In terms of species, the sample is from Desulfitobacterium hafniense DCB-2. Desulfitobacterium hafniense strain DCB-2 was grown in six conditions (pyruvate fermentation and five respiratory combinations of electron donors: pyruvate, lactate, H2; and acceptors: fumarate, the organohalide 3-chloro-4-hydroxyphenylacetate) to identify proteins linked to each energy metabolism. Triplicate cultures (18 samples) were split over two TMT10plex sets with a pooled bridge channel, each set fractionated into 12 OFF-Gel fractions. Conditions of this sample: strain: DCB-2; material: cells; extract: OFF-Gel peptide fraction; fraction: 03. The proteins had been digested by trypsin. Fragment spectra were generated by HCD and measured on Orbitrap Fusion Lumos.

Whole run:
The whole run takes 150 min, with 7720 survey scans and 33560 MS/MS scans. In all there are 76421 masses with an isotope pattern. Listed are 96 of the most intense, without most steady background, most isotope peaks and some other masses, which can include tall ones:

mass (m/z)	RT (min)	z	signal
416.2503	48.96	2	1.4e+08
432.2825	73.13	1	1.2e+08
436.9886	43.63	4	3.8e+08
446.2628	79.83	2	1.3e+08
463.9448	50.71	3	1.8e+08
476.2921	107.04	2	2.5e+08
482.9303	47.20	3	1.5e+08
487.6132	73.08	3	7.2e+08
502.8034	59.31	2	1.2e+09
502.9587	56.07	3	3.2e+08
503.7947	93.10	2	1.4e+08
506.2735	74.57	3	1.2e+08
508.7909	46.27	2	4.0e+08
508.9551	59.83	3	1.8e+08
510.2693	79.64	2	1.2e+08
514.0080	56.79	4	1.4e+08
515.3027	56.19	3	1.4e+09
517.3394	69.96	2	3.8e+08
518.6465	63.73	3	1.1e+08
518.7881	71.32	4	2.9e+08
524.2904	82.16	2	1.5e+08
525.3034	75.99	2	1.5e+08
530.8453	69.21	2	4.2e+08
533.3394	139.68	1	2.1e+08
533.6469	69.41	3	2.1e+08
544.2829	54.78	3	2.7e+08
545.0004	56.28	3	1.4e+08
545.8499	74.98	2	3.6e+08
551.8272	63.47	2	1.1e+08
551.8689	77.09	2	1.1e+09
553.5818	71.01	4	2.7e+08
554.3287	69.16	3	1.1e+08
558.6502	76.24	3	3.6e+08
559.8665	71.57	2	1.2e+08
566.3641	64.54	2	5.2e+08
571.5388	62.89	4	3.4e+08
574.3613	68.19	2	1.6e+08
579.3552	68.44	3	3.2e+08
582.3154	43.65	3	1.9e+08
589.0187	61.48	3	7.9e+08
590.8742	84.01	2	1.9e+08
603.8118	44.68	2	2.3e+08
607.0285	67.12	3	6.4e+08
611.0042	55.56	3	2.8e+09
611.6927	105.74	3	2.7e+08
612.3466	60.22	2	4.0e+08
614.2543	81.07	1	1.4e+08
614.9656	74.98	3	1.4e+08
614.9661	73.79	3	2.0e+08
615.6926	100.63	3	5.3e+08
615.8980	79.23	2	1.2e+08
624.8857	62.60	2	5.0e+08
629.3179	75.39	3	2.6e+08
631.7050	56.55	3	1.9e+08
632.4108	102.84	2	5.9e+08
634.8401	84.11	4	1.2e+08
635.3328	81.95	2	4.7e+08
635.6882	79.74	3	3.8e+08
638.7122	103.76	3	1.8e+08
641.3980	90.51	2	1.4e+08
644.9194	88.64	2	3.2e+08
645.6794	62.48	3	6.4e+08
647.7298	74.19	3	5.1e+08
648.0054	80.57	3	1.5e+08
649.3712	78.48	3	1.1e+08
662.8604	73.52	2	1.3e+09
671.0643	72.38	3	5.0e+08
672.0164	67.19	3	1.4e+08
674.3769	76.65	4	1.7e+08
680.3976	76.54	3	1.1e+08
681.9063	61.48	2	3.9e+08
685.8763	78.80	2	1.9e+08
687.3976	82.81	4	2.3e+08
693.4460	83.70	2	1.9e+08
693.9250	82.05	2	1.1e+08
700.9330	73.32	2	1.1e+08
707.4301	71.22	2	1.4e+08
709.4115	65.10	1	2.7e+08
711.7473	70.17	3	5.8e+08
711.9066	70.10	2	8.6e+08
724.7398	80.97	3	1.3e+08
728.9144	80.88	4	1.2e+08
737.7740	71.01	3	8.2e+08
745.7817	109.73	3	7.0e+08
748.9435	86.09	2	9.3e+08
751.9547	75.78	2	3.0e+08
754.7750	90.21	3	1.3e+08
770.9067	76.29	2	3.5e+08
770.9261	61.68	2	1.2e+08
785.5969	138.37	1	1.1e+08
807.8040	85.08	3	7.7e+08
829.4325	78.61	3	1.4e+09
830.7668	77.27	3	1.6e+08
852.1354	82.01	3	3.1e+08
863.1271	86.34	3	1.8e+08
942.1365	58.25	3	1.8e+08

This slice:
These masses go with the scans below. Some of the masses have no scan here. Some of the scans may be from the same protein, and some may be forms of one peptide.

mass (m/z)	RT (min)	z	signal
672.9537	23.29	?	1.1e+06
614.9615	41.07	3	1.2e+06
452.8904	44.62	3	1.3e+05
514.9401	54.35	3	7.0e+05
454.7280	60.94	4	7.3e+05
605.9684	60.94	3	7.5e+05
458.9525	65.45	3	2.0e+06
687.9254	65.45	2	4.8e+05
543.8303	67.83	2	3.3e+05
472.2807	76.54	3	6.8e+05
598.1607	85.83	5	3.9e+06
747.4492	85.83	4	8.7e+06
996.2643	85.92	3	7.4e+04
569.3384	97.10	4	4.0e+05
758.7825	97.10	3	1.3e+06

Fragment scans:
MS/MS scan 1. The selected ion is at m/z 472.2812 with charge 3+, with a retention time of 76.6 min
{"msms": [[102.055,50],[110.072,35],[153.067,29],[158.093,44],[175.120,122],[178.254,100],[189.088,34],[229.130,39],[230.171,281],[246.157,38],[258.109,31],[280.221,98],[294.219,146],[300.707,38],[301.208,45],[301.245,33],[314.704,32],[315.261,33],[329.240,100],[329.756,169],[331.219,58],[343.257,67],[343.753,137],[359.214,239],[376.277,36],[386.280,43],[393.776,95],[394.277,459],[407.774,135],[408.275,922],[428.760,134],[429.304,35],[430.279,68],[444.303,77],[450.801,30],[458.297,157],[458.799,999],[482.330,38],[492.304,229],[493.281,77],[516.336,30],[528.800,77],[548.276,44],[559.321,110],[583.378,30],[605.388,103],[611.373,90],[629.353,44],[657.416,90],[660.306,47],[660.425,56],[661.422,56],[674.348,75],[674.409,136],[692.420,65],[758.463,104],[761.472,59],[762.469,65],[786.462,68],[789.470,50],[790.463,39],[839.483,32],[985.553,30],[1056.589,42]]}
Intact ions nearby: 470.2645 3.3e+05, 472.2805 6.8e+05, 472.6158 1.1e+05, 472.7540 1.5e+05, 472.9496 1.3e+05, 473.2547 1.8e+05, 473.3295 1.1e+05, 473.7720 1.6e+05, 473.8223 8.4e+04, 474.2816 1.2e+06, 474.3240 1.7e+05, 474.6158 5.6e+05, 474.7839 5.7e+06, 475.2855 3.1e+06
Hits:
  (tmt)-LREIDEAIAR [99%]
Protein: AAA ATPase (Dhaf_2042, B8FRU1)
Peak labels:
230.17  intact tag
428.76  b5^2
175.12  y1
559.32  y5
611.37  b3-NH3
528.80  b7^2
493.28  b6^2
674.35  y6
430.28  y4
343.26  b1
102.06  imm E
158.09  y1-NH3
1056.59  b7
229.13  y2-NH3
482.33  b2-NH3
246.16  y2
315.26  a1
314.70  b3^2
839.48  b5-NH3
985.55  b6

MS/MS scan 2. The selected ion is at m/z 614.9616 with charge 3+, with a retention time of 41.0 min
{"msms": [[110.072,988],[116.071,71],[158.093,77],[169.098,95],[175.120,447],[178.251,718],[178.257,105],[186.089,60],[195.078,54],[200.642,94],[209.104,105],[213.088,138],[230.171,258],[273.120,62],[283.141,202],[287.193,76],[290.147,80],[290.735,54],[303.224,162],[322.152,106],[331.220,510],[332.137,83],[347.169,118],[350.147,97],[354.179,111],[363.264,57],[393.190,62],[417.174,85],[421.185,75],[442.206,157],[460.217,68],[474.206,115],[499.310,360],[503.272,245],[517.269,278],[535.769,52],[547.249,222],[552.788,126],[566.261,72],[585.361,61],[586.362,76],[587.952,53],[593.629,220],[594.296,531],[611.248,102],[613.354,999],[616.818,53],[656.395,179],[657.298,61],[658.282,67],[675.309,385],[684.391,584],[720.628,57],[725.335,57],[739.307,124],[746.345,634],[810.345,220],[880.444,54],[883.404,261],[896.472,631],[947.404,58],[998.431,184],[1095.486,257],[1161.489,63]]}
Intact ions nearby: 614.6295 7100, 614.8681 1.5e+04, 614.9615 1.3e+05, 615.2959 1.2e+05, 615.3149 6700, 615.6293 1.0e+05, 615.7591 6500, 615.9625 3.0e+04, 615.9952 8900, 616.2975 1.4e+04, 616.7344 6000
Hits:
  (tmt)-TPANAPDHAQSSM(ox)DR [99%]
Protein: AAA ATPase (Dhaf_2042, B8FRU1)
Peak labels:
613.35  b4
110.07  imm H
746.35  y7-CH4SO
896.47  b7
684.39  b5
331.22  b1
175.12  y1
675.31  y6-CH4SO
499.31  b3
517.27  b8^2
883.40  y8-CH4SO
230.17  intact tag
1095.49  y10-CH4SO
547.25  y5-CH4SO
593.63  prec-CH4SO^3
810.35  y7
283.14  PAN internal
998.43  y9-CH4SO
656.40  a5
303.22  a1
442.21  y8-CH4SO^2
213.09  PD internal
552.79  b9^2
739.31  y6
474.21  y8^2
354.18  PANA internal
209.10  HA internal
611.25  y5
350.15  PDH internal
169.10  PA internal
290.15  y2
158.09  y1-NH3
421.19  APDH internal
566.26  PANAPD internal
460.22  y4-CH4SO
273.12  y2-NH3
585.36  a4
186.09  AN internal
947.40  y8
616.82  b10^2

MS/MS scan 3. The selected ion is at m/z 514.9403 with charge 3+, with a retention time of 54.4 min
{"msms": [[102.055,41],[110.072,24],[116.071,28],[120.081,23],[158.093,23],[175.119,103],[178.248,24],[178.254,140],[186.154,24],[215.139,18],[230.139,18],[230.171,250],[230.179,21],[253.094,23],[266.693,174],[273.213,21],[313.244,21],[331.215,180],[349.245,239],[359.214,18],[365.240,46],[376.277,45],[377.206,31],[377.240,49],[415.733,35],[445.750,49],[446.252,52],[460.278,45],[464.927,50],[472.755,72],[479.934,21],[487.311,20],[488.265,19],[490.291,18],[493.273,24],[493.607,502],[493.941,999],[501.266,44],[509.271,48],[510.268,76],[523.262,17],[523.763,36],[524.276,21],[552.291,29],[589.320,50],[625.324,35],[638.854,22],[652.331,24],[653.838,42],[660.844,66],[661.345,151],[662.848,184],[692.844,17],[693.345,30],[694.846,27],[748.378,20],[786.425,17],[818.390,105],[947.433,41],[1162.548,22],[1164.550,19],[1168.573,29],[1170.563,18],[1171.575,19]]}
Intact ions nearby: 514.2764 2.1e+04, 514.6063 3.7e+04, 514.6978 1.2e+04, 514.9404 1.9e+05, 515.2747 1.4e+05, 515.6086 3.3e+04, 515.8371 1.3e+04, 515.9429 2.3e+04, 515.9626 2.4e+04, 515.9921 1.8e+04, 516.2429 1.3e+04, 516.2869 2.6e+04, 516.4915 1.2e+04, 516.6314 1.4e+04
Hits:
  (tmt)-FM(ox)ENDEK(tmt)R [80%]
Protein: Flavocytochrome c (Dhaf_3768, B8FRM4), if the peptide is right
Peak labels:
493.61  prec-CH4SO^3
230.17  intact tag
349.25  a1
331.22  y3^2
266.69  y2^2
818.39  b5-CH4SO
175.12  y1
510.27  y6^2
446.25  y5^2 iso1
589.32  b3-CH4SO
377.24  b1
445.75  y5^2
460.28  b2-CH4SO
501.27  y6-H2O^2
102.06  imm E
947.43  b6-CH4SO
625.32  a3
120.08  imm F
158.09  y1-NH3
524.28  b2

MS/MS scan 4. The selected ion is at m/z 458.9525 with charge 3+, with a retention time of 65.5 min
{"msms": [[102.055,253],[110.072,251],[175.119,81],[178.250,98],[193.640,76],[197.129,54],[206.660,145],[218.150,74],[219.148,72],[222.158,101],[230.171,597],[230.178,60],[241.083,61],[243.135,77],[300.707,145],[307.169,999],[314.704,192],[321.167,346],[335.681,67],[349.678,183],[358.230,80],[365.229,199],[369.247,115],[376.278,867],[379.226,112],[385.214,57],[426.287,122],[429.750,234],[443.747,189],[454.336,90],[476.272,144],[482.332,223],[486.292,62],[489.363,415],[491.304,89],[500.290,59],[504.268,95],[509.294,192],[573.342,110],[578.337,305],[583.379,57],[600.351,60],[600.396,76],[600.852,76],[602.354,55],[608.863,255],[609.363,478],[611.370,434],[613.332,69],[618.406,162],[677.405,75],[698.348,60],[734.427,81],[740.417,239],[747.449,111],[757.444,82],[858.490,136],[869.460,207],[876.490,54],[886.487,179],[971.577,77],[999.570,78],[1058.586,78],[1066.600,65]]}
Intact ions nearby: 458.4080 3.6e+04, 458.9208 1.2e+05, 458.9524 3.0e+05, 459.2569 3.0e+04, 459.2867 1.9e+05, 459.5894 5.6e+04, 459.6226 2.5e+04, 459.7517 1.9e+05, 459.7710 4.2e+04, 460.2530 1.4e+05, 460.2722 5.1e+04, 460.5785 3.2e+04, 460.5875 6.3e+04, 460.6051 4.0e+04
Hits:
  (tmt)-RIEEELK(tmt) [99%]
Protein: PAS modulated sigma54 specific transcriptional regulator, Fis family (Dhaf_2971, B8FYS1)
Peak labels:
376.28  y1
230.17  intact tag
611.37  b3-NH3
489.36  y2
102.06  imm E
740.42  b4-NH3
482.33  b2-NH3
869.46  b5-NH3
314.70  b3^2
443.75  b5^2
886.49  b5
618.41  y3
858.49  a5
379.23  b4^2
747.45  y4
757.44  b4
999.57  b6
971.58  a6
193.64  b1^2
600.40  y3-H2O
500.29  b6^2
876.49  y5

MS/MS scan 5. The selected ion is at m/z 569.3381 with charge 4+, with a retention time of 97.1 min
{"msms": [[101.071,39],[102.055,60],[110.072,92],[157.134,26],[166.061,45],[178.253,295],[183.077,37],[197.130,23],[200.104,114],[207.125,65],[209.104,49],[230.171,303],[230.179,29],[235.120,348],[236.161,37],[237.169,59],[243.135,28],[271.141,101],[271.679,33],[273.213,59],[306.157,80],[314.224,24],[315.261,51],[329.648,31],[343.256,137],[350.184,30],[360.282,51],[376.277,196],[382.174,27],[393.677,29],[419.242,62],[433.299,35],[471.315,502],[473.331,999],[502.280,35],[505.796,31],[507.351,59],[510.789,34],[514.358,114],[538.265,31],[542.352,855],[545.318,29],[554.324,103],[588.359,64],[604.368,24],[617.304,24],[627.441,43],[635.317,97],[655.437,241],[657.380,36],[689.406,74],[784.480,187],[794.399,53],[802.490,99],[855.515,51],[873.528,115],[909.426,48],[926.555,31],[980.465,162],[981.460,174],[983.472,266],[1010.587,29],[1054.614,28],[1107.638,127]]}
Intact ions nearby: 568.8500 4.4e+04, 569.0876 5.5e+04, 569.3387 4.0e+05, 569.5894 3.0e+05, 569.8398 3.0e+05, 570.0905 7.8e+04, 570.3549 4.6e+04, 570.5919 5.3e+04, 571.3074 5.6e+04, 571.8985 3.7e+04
Hits:
  (tmt)-IQAIEAAQLPHALTDPK(tmt) [99%]
Protein: Lipoprotein (Dhaf_1485, B8FP12)
Peak labels:
473.33  y2
542.35  b3
471.32  b2
235.12  PH internal
230.17  intact tag
655.44  b4
376.28  y1
784.48  b5
343.26  b1
1107.64  y8
873.53  y6
514.36  a3
200.10  QA internal
554.32  y8^2
271.14  AAQ internal
802.49  y5
635.32  PHALTD internal
110.07  imm H
306.16  PHA internal
689.41  y4
207.13  PH-CO internal
588.36  y3
419.24  LPHA internal
102.06  imm E
237.17  y2^2
315.26  a1
855.52  b6
209.10  HA internal
627.44  a4
101.07  imm Q
505.80  y7^2
926.56  b7
1010.59  y7
545.32  y8-H2O^2
1054.61  b8
243.14  IE internal

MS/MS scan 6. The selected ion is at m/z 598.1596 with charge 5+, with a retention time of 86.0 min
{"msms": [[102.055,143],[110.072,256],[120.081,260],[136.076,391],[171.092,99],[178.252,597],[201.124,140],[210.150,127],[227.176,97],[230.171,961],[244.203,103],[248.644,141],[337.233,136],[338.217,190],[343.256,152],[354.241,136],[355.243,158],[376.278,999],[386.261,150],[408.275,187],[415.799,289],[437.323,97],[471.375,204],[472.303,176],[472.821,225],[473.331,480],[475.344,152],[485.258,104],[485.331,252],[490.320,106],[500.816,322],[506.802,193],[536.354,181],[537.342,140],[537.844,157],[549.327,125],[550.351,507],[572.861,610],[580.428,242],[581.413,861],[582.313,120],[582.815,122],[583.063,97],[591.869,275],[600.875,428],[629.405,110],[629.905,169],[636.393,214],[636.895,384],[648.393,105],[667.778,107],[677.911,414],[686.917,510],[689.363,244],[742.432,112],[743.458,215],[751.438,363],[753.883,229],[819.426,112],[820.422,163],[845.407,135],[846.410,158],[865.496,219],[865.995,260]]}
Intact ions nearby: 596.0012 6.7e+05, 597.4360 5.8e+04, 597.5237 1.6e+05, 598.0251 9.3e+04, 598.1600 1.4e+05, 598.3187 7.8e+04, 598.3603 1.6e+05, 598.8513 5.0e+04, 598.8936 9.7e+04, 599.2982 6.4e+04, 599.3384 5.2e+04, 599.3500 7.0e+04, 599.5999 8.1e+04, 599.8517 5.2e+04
Hits:
  (tmt)-LK(tmt)DGAGVTATELDIAENPK(tmt)K(tmt) [98%]
Protein: Lipoprotein (Dhaf_1485, B8FP12)
Peak labels:
376.28  y1
230.17  intact tag
572.86  y6^2
686.92  b10^2
550.35  b7^2
600.88  b8^2
677.91  b10-H2O^2
751.44  b11^2
500.82  b6^2
415.80  y3^2
591.87  b8-H2O^2
866.00  b13^2 iso1
472.82  y4^2
865.50  b13^2
743.46  y9^2
636.39  b9^2
408.28  b3^2
472.30  b5^2
629.91  y7^2 iso1
537.84  y5^2 iso1
343.26  b1
102.06  imm E
537.34  y5^2
201.12  VT internal
742.43  b11-H2O^2
629.41  y7^2

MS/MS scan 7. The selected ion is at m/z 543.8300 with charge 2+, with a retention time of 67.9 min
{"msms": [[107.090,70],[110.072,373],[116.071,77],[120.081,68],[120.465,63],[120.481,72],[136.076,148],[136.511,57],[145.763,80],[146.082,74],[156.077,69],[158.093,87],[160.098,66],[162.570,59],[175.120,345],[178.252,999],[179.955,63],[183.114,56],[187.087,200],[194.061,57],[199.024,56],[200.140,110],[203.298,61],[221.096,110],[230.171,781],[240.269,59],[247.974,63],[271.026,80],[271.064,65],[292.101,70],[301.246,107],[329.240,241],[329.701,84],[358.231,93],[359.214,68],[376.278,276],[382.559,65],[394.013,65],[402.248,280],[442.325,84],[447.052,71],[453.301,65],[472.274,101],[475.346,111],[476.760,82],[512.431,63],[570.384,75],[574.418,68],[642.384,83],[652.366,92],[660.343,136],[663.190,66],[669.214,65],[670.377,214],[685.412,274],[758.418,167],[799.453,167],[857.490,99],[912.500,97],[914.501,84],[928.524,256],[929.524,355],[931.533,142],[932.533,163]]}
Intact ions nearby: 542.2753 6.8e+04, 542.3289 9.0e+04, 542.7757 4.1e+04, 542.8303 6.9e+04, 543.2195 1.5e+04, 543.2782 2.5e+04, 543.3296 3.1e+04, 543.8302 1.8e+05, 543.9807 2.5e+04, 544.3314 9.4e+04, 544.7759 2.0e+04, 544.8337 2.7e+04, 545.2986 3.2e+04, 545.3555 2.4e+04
Hits:
  (tmt)-VIQDNLR [95%]
Protein: Amidohydrolase (Dhaf_2941, B8FYP1)
Peak labels:
230.17  intact tag
175.12  y1
402.25  y3
685.41  b4
329.24  b1
758.42  y6
799.45  b5
301.25  a1
158.09  y1-NH3
442.33  b2
570.38  b3

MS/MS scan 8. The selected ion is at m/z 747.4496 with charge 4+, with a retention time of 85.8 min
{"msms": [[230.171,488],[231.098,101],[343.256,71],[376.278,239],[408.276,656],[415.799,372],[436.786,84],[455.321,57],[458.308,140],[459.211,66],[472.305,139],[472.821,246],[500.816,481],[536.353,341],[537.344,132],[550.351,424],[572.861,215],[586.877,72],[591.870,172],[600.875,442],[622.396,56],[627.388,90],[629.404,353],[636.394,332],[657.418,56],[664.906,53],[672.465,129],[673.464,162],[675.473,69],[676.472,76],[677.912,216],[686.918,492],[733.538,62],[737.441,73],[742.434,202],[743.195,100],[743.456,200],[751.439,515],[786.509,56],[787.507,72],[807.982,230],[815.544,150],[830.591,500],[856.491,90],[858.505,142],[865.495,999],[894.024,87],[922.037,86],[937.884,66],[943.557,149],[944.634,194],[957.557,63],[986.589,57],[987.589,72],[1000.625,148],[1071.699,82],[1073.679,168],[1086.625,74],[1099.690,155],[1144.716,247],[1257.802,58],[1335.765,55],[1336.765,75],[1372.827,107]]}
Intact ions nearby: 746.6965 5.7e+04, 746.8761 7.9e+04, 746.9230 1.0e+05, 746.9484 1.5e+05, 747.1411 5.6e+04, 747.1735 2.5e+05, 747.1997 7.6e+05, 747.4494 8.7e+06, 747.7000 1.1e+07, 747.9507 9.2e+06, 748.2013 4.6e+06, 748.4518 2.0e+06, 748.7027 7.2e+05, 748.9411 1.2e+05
The same neutral mass as scan 6, at another charge and at about the same time. Shared peaks include scan 6's b13^2, y1, y3^2, y4^2, y5^2, y6^2, y7^2 and y9^2.
Hits:
  (tmt)-LK(tmt)DGAGVTATELDIAENPK(tmt)K(tmt) [99%]
Protein: Lipoprotein (Dhaf_1485, B8FP12)
Peak labels:
865.50  b13^2
408.28  b3^2
751.44  b11^2
830.59  y3
686.92  b10^2
230.17  intact tag
500.82  b6^2
600.88  b8^2
550.35  b7^2
415.80  y3^2
629.40  y7^2
636.39  b9^2
1144.72  y6
472.82  y4^2
376.28  y1
807.98  b12^2
677.91  b10-H2O^2
572.86  y6^2
742.43  b11-H2O^2
743.46  y9^2
944.63  y4
591.87  b8-H2O^2
1073.68  y5
1099.69  b7
815.54  b3
1000.63  b6
858.51  y11^2
472.31  b5^2
537.34  y5^2
1372.83  b10
231.10  TE internal
743.20  prec-NH3^4
627.39  b9-H2O^2
856.49  b13-H2O^2
894.02  y12^2
922.04  b14^2
436.79  b4^2
1071.70  a7
1086.63  y17^2
343.26  b1
459.21  TELD internal
957.56  b15^2
733.54  y2
1257.80  y7
455.32  PK(tmt) internal

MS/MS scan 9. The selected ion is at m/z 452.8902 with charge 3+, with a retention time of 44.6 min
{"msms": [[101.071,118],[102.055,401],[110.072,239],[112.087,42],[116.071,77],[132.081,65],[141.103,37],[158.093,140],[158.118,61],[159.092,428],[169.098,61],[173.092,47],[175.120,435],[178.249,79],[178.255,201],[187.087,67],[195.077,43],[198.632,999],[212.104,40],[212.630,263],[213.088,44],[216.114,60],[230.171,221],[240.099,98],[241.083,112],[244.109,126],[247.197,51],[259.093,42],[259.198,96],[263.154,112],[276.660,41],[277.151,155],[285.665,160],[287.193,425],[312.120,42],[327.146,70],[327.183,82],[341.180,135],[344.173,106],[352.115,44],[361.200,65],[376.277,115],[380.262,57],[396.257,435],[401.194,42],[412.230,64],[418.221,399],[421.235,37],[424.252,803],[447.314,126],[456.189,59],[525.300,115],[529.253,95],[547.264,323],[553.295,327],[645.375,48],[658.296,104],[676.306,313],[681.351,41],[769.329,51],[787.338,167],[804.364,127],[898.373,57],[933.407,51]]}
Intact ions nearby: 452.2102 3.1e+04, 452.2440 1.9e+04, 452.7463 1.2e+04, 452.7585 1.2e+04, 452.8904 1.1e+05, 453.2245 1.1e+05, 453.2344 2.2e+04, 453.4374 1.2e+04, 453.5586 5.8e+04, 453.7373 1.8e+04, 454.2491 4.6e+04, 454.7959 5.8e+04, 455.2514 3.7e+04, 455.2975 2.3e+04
Hits:
  (tmt)-GHEQEEGWR [99%]
Protein: Succinate--CoA ligase (ADP-forming) (Dhaf_2065, B8FRW4)
Peak labels:
424.25  b2
175.12  y1
396.26  a2
159.09  imm W
287.19  b1
102.06  imm E
418.22  y3
553.30  b3
547.26  y4
676.31  y5
212.63  b2^2
110.07  imm H
230.17  intact tag
787.34  y6-NH3
277.15  b3^2
158.09  y1-NH3
341.18  b4^2
804.36  y6
244.11  GW internal
101.07  imm Q
525.30  a3
241.08  EE-H2O internal
344.17  y2-NH3
658.30  y5-H2O
259.20  a1
529.25  y4-H2O
361.20  y2
216.11  GW-CO internal
933.41  y7
112.09  imm R-NH3
259.09  EE internal
401.19  y3-NH3
681.35  b4

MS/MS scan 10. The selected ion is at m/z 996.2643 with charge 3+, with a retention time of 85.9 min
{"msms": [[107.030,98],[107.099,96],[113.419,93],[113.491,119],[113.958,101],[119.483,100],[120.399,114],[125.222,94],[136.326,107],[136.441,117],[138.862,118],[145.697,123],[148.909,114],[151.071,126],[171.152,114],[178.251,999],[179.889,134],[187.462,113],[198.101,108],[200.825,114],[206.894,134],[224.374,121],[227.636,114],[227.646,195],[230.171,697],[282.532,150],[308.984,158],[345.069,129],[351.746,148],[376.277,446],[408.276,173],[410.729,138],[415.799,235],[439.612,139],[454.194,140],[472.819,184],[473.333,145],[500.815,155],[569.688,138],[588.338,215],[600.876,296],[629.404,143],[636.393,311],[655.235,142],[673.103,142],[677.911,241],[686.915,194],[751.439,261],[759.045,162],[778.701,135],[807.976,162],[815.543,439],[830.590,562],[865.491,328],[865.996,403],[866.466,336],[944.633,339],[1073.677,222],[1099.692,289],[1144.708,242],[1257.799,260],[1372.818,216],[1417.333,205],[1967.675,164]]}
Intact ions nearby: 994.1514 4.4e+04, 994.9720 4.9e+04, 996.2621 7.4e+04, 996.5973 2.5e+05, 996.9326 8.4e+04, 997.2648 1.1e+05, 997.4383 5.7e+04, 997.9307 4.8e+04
The same neutral mass as scan 8, at another charge and at about the same time. Recurring here: that scan's y3, y3^2, y4, y4^2, y5, y6, y7 and y7^2.
Hits:
  (tmt)-LK(tmt)DGAGVTATELDIAENPK(tmt)K(tmt) [99%]
Protein: Lipoprotein (Dhaf_1485, B8FP12)
Peak labels:
230.17  intact tag
830.59  y3
376.28  y1
815.54  b3
866.00  b13^2 iso1
944.63  y4
865.49  b13^2
636.39  b9^2
600.88  b8^2
1099.69  b7
751.44  b11^2
1257.80  y7
1144.71  y6
677.91  b10-H2O^2
415.80  y3^2
1073.68  y5
1372.82  b10
686.92  b10^2
472.82  y4^2
408.28  b3^2
807.98  b12^2
500.82  b6^2
629.40  y7^2

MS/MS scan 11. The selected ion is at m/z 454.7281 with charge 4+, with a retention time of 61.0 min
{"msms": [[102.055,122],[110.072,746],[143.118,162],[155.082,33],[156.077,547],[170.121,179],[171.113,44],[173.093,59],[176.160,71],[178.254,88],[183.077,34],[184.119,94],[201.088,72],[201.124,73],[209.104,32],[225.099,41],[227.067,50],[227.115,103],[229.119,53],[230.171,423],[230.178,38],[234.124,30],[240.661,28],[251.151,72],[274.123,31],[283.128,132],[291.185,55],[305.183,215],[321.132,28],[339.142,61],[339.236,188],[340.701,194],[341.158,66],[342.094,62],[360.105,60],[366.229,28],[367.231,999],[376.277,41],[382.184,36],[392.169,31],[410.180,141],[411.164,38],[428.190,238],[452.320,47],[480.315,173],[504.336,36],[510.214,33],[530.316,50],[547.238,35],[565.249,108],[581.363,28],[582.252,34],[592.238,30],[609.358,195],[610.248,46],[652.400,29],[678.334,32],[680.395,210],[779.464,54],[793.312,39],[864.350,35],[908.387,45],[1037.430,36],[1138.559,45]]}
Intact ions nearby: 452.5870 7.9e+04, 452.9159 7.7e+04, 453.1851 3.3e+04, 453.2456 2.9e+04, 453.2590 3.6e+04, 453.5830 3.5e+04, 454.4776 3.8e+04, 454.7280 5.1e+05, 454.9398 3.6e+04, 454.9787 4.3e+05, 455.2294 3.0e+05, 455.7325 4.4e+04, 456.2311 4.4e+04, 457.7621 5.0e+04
Hits:
  (tmt)-HIEAVEDDLHSNAH [99%]
Protein: GntR domain protein (Dhaf_4413, B8FVL6)
Peak labels:
367.23  b1
110.07  imm H
156.08  y1
230.17  intact tag
428.19  y4
305.18  b3^2
680.40  b4
609.36  b3
340.70  b4^2
339.24  a1
480.32  b2
143.12  AV-CO internal
410.18  y4-H2O
283.13  y5^2
102.06  imm E
565.25  y5
227.12  y2
184.12  b1^2
201.12  VE-CO internal
201.09  EA internal
251.15  LH internal
341.16  y3
342.09  EDD-H2O internal
339.14  HSN internal
360.11  EDD internal
173.09  EA-CO internal
779.46  b5
229.12  VE internal
452.32  a2
908.39  y8
1138.56  b8
171.11  AV internal
225.10  HS internal
411.16  y4-NH3
1037.43  y9
547.24  y5-H2O
183.08  EA-H2O internal
510.21  y9-H2O^2
678.33  y6
209.10  y2-H2O
274.12  y5-H2O^2
652.40  a4
581.36  a3
240.66  b2^2
321.13  HSN-H2O internal

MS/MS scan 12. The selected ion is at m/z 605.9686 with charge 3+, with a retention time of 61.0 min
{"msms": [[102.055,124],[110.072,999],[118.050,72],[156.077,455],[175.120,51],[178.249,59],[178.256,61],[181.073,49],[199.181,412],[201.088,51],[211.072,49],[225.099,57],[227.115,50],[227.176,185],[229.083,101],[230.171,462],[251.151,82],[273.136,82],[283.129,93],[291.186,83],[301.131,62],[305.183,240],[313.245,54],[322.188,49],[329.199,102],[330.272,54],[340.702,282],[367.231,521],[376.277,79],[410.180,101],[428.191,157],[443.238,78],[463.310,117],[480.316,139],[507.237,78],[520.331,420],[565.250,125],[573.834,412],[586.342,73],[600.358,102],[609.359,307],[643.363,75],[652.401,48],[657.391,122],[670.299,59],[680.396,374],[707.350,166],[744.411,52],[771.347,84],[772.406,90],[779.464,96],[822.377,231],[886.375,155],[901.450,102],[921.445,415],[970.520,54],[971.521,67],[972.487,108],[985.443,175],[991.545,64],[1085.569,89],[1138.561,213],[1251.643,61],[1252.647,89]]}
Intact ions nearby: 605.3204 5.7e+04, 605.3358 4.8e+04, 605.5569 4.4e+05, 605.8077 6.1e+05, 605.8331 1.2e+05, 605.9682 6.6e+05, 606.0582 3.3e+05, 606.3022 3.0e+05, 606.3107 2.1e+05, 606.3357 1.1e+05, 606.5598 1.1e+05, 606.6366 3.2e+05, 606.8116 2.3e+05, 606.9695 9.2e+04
The same neutral mass as scan 11, at another charge and at about the same time. Recurring here: that scan's b4^2, b5, b8, y1, y2, y4, y5 and y5^2.
Hits:
  (tmt)-HIEAVEDDLHSNAH [99%]
Protein: GntR domain protein (Dhaf_4413, B8FVL6)
Peak labels:
110.07  imm H
367.23  b1
230.17  intact tag
156.08  y1
680.40  b4
609.36  b3
340.70  b4^2
305.18  b3^2
1138.56  b8
428.19  y4
480.32  b2
565.25  y5
102.06  imm E
410.18  y4-H2O
779.46  b5
283.13  y5^2
1252.65  b9 iso1
251.15  LH internal
1251.64  b9
225.10  HS internal
201.09  EA internal
227.12  y2
652.40  a4

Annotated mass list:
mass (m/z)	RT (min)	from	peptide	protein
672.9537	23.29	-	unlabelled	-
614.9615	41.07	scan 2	(tmt)-TPANAPDHAQSSM(ox)DR	AAA ATPase (B8FRU1)
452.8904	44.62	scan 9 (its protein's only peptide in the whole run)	(tmt)-GHEQEEGWR	Succinate--CoA ligase (ADP-forming) (B8FRW4) (rests on one peptide)
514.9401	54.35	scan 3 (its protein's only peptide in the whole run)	(tmt)-FM(ox)ENDEK(tmt)R (uncertain)	Flavocytochrome c (B8FRM4), if the peptide is right (rests on one peptide)
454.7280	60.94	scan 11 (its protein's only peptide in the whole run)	(tmt)-HIEAVEDDLHSNAH	GntR domain protein (B8FVL6) (rests on one peptide)
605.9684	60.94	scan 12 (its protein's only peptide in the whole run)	(tmt)-HIEAVEDDLHSNAH	GntR domain protein (B8FVL6) (rests on one peptide)
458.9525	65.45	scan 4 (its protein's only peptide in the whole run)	(tmt)-RIEEELK(tmt)	PAS modulated sigma54 specific transcriptional regulator, Fis family (B8FYS1) (rests on one peptide)
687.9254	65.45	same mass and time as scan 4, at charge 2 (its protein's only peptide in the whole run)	(tmt)-RIEEELK(tmt)	PAS modulated sigma54 specific transcriptional regulator, Fis family (B8FYS1) (rests on one peptide)
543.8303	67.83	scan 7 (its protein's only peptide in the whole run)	(tmt)-VIQDNLR	Amidohydrolase (B8FYP1) (rests on one peptide)
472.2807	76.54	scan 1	(tmt)-LREIDEAIAR	AAA ATPase (B8FRU1)
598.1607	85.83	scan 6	(tmt)-LK(tmt)DGAGVTATELDIAENPK(tmt)K(tmt)	Lipoprotein (B8FP12)
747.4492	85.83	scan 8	(tmt)-LK(tmt)DGAGVTATELDIAENPK(tmt)K(tmt)	Lipoprotein (B8FP12)
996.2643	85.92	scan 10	(tmt)-LK(tmt)DGAGVTATELDIAENPK(tmt)K(tmt)	Lipoprotein (B8FP12)
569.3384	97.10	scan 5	(tmt)-IQAIEAAQLPHALTDPK(tmt)	Lipoprotein (B8FP12)
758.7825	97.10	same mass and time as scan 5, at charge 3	(tmt)-IQAIEAAQLPHALTDPK(tmt)	Lipoprotein (B8FP12)

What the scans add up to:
- Scans 1 and 2: 2 peptides of AAA ATPase (Dhaf_2042, B8FRU1). These scans cover residues 107-116 and 333-347 of its 396 residues.
- Scans 5, 6, 8 and 10: 2 peptides of Lipoprotein (Dhaf_1485, B8FP12). These scans cover residues 167-186 and 189-205 of its 281 residues.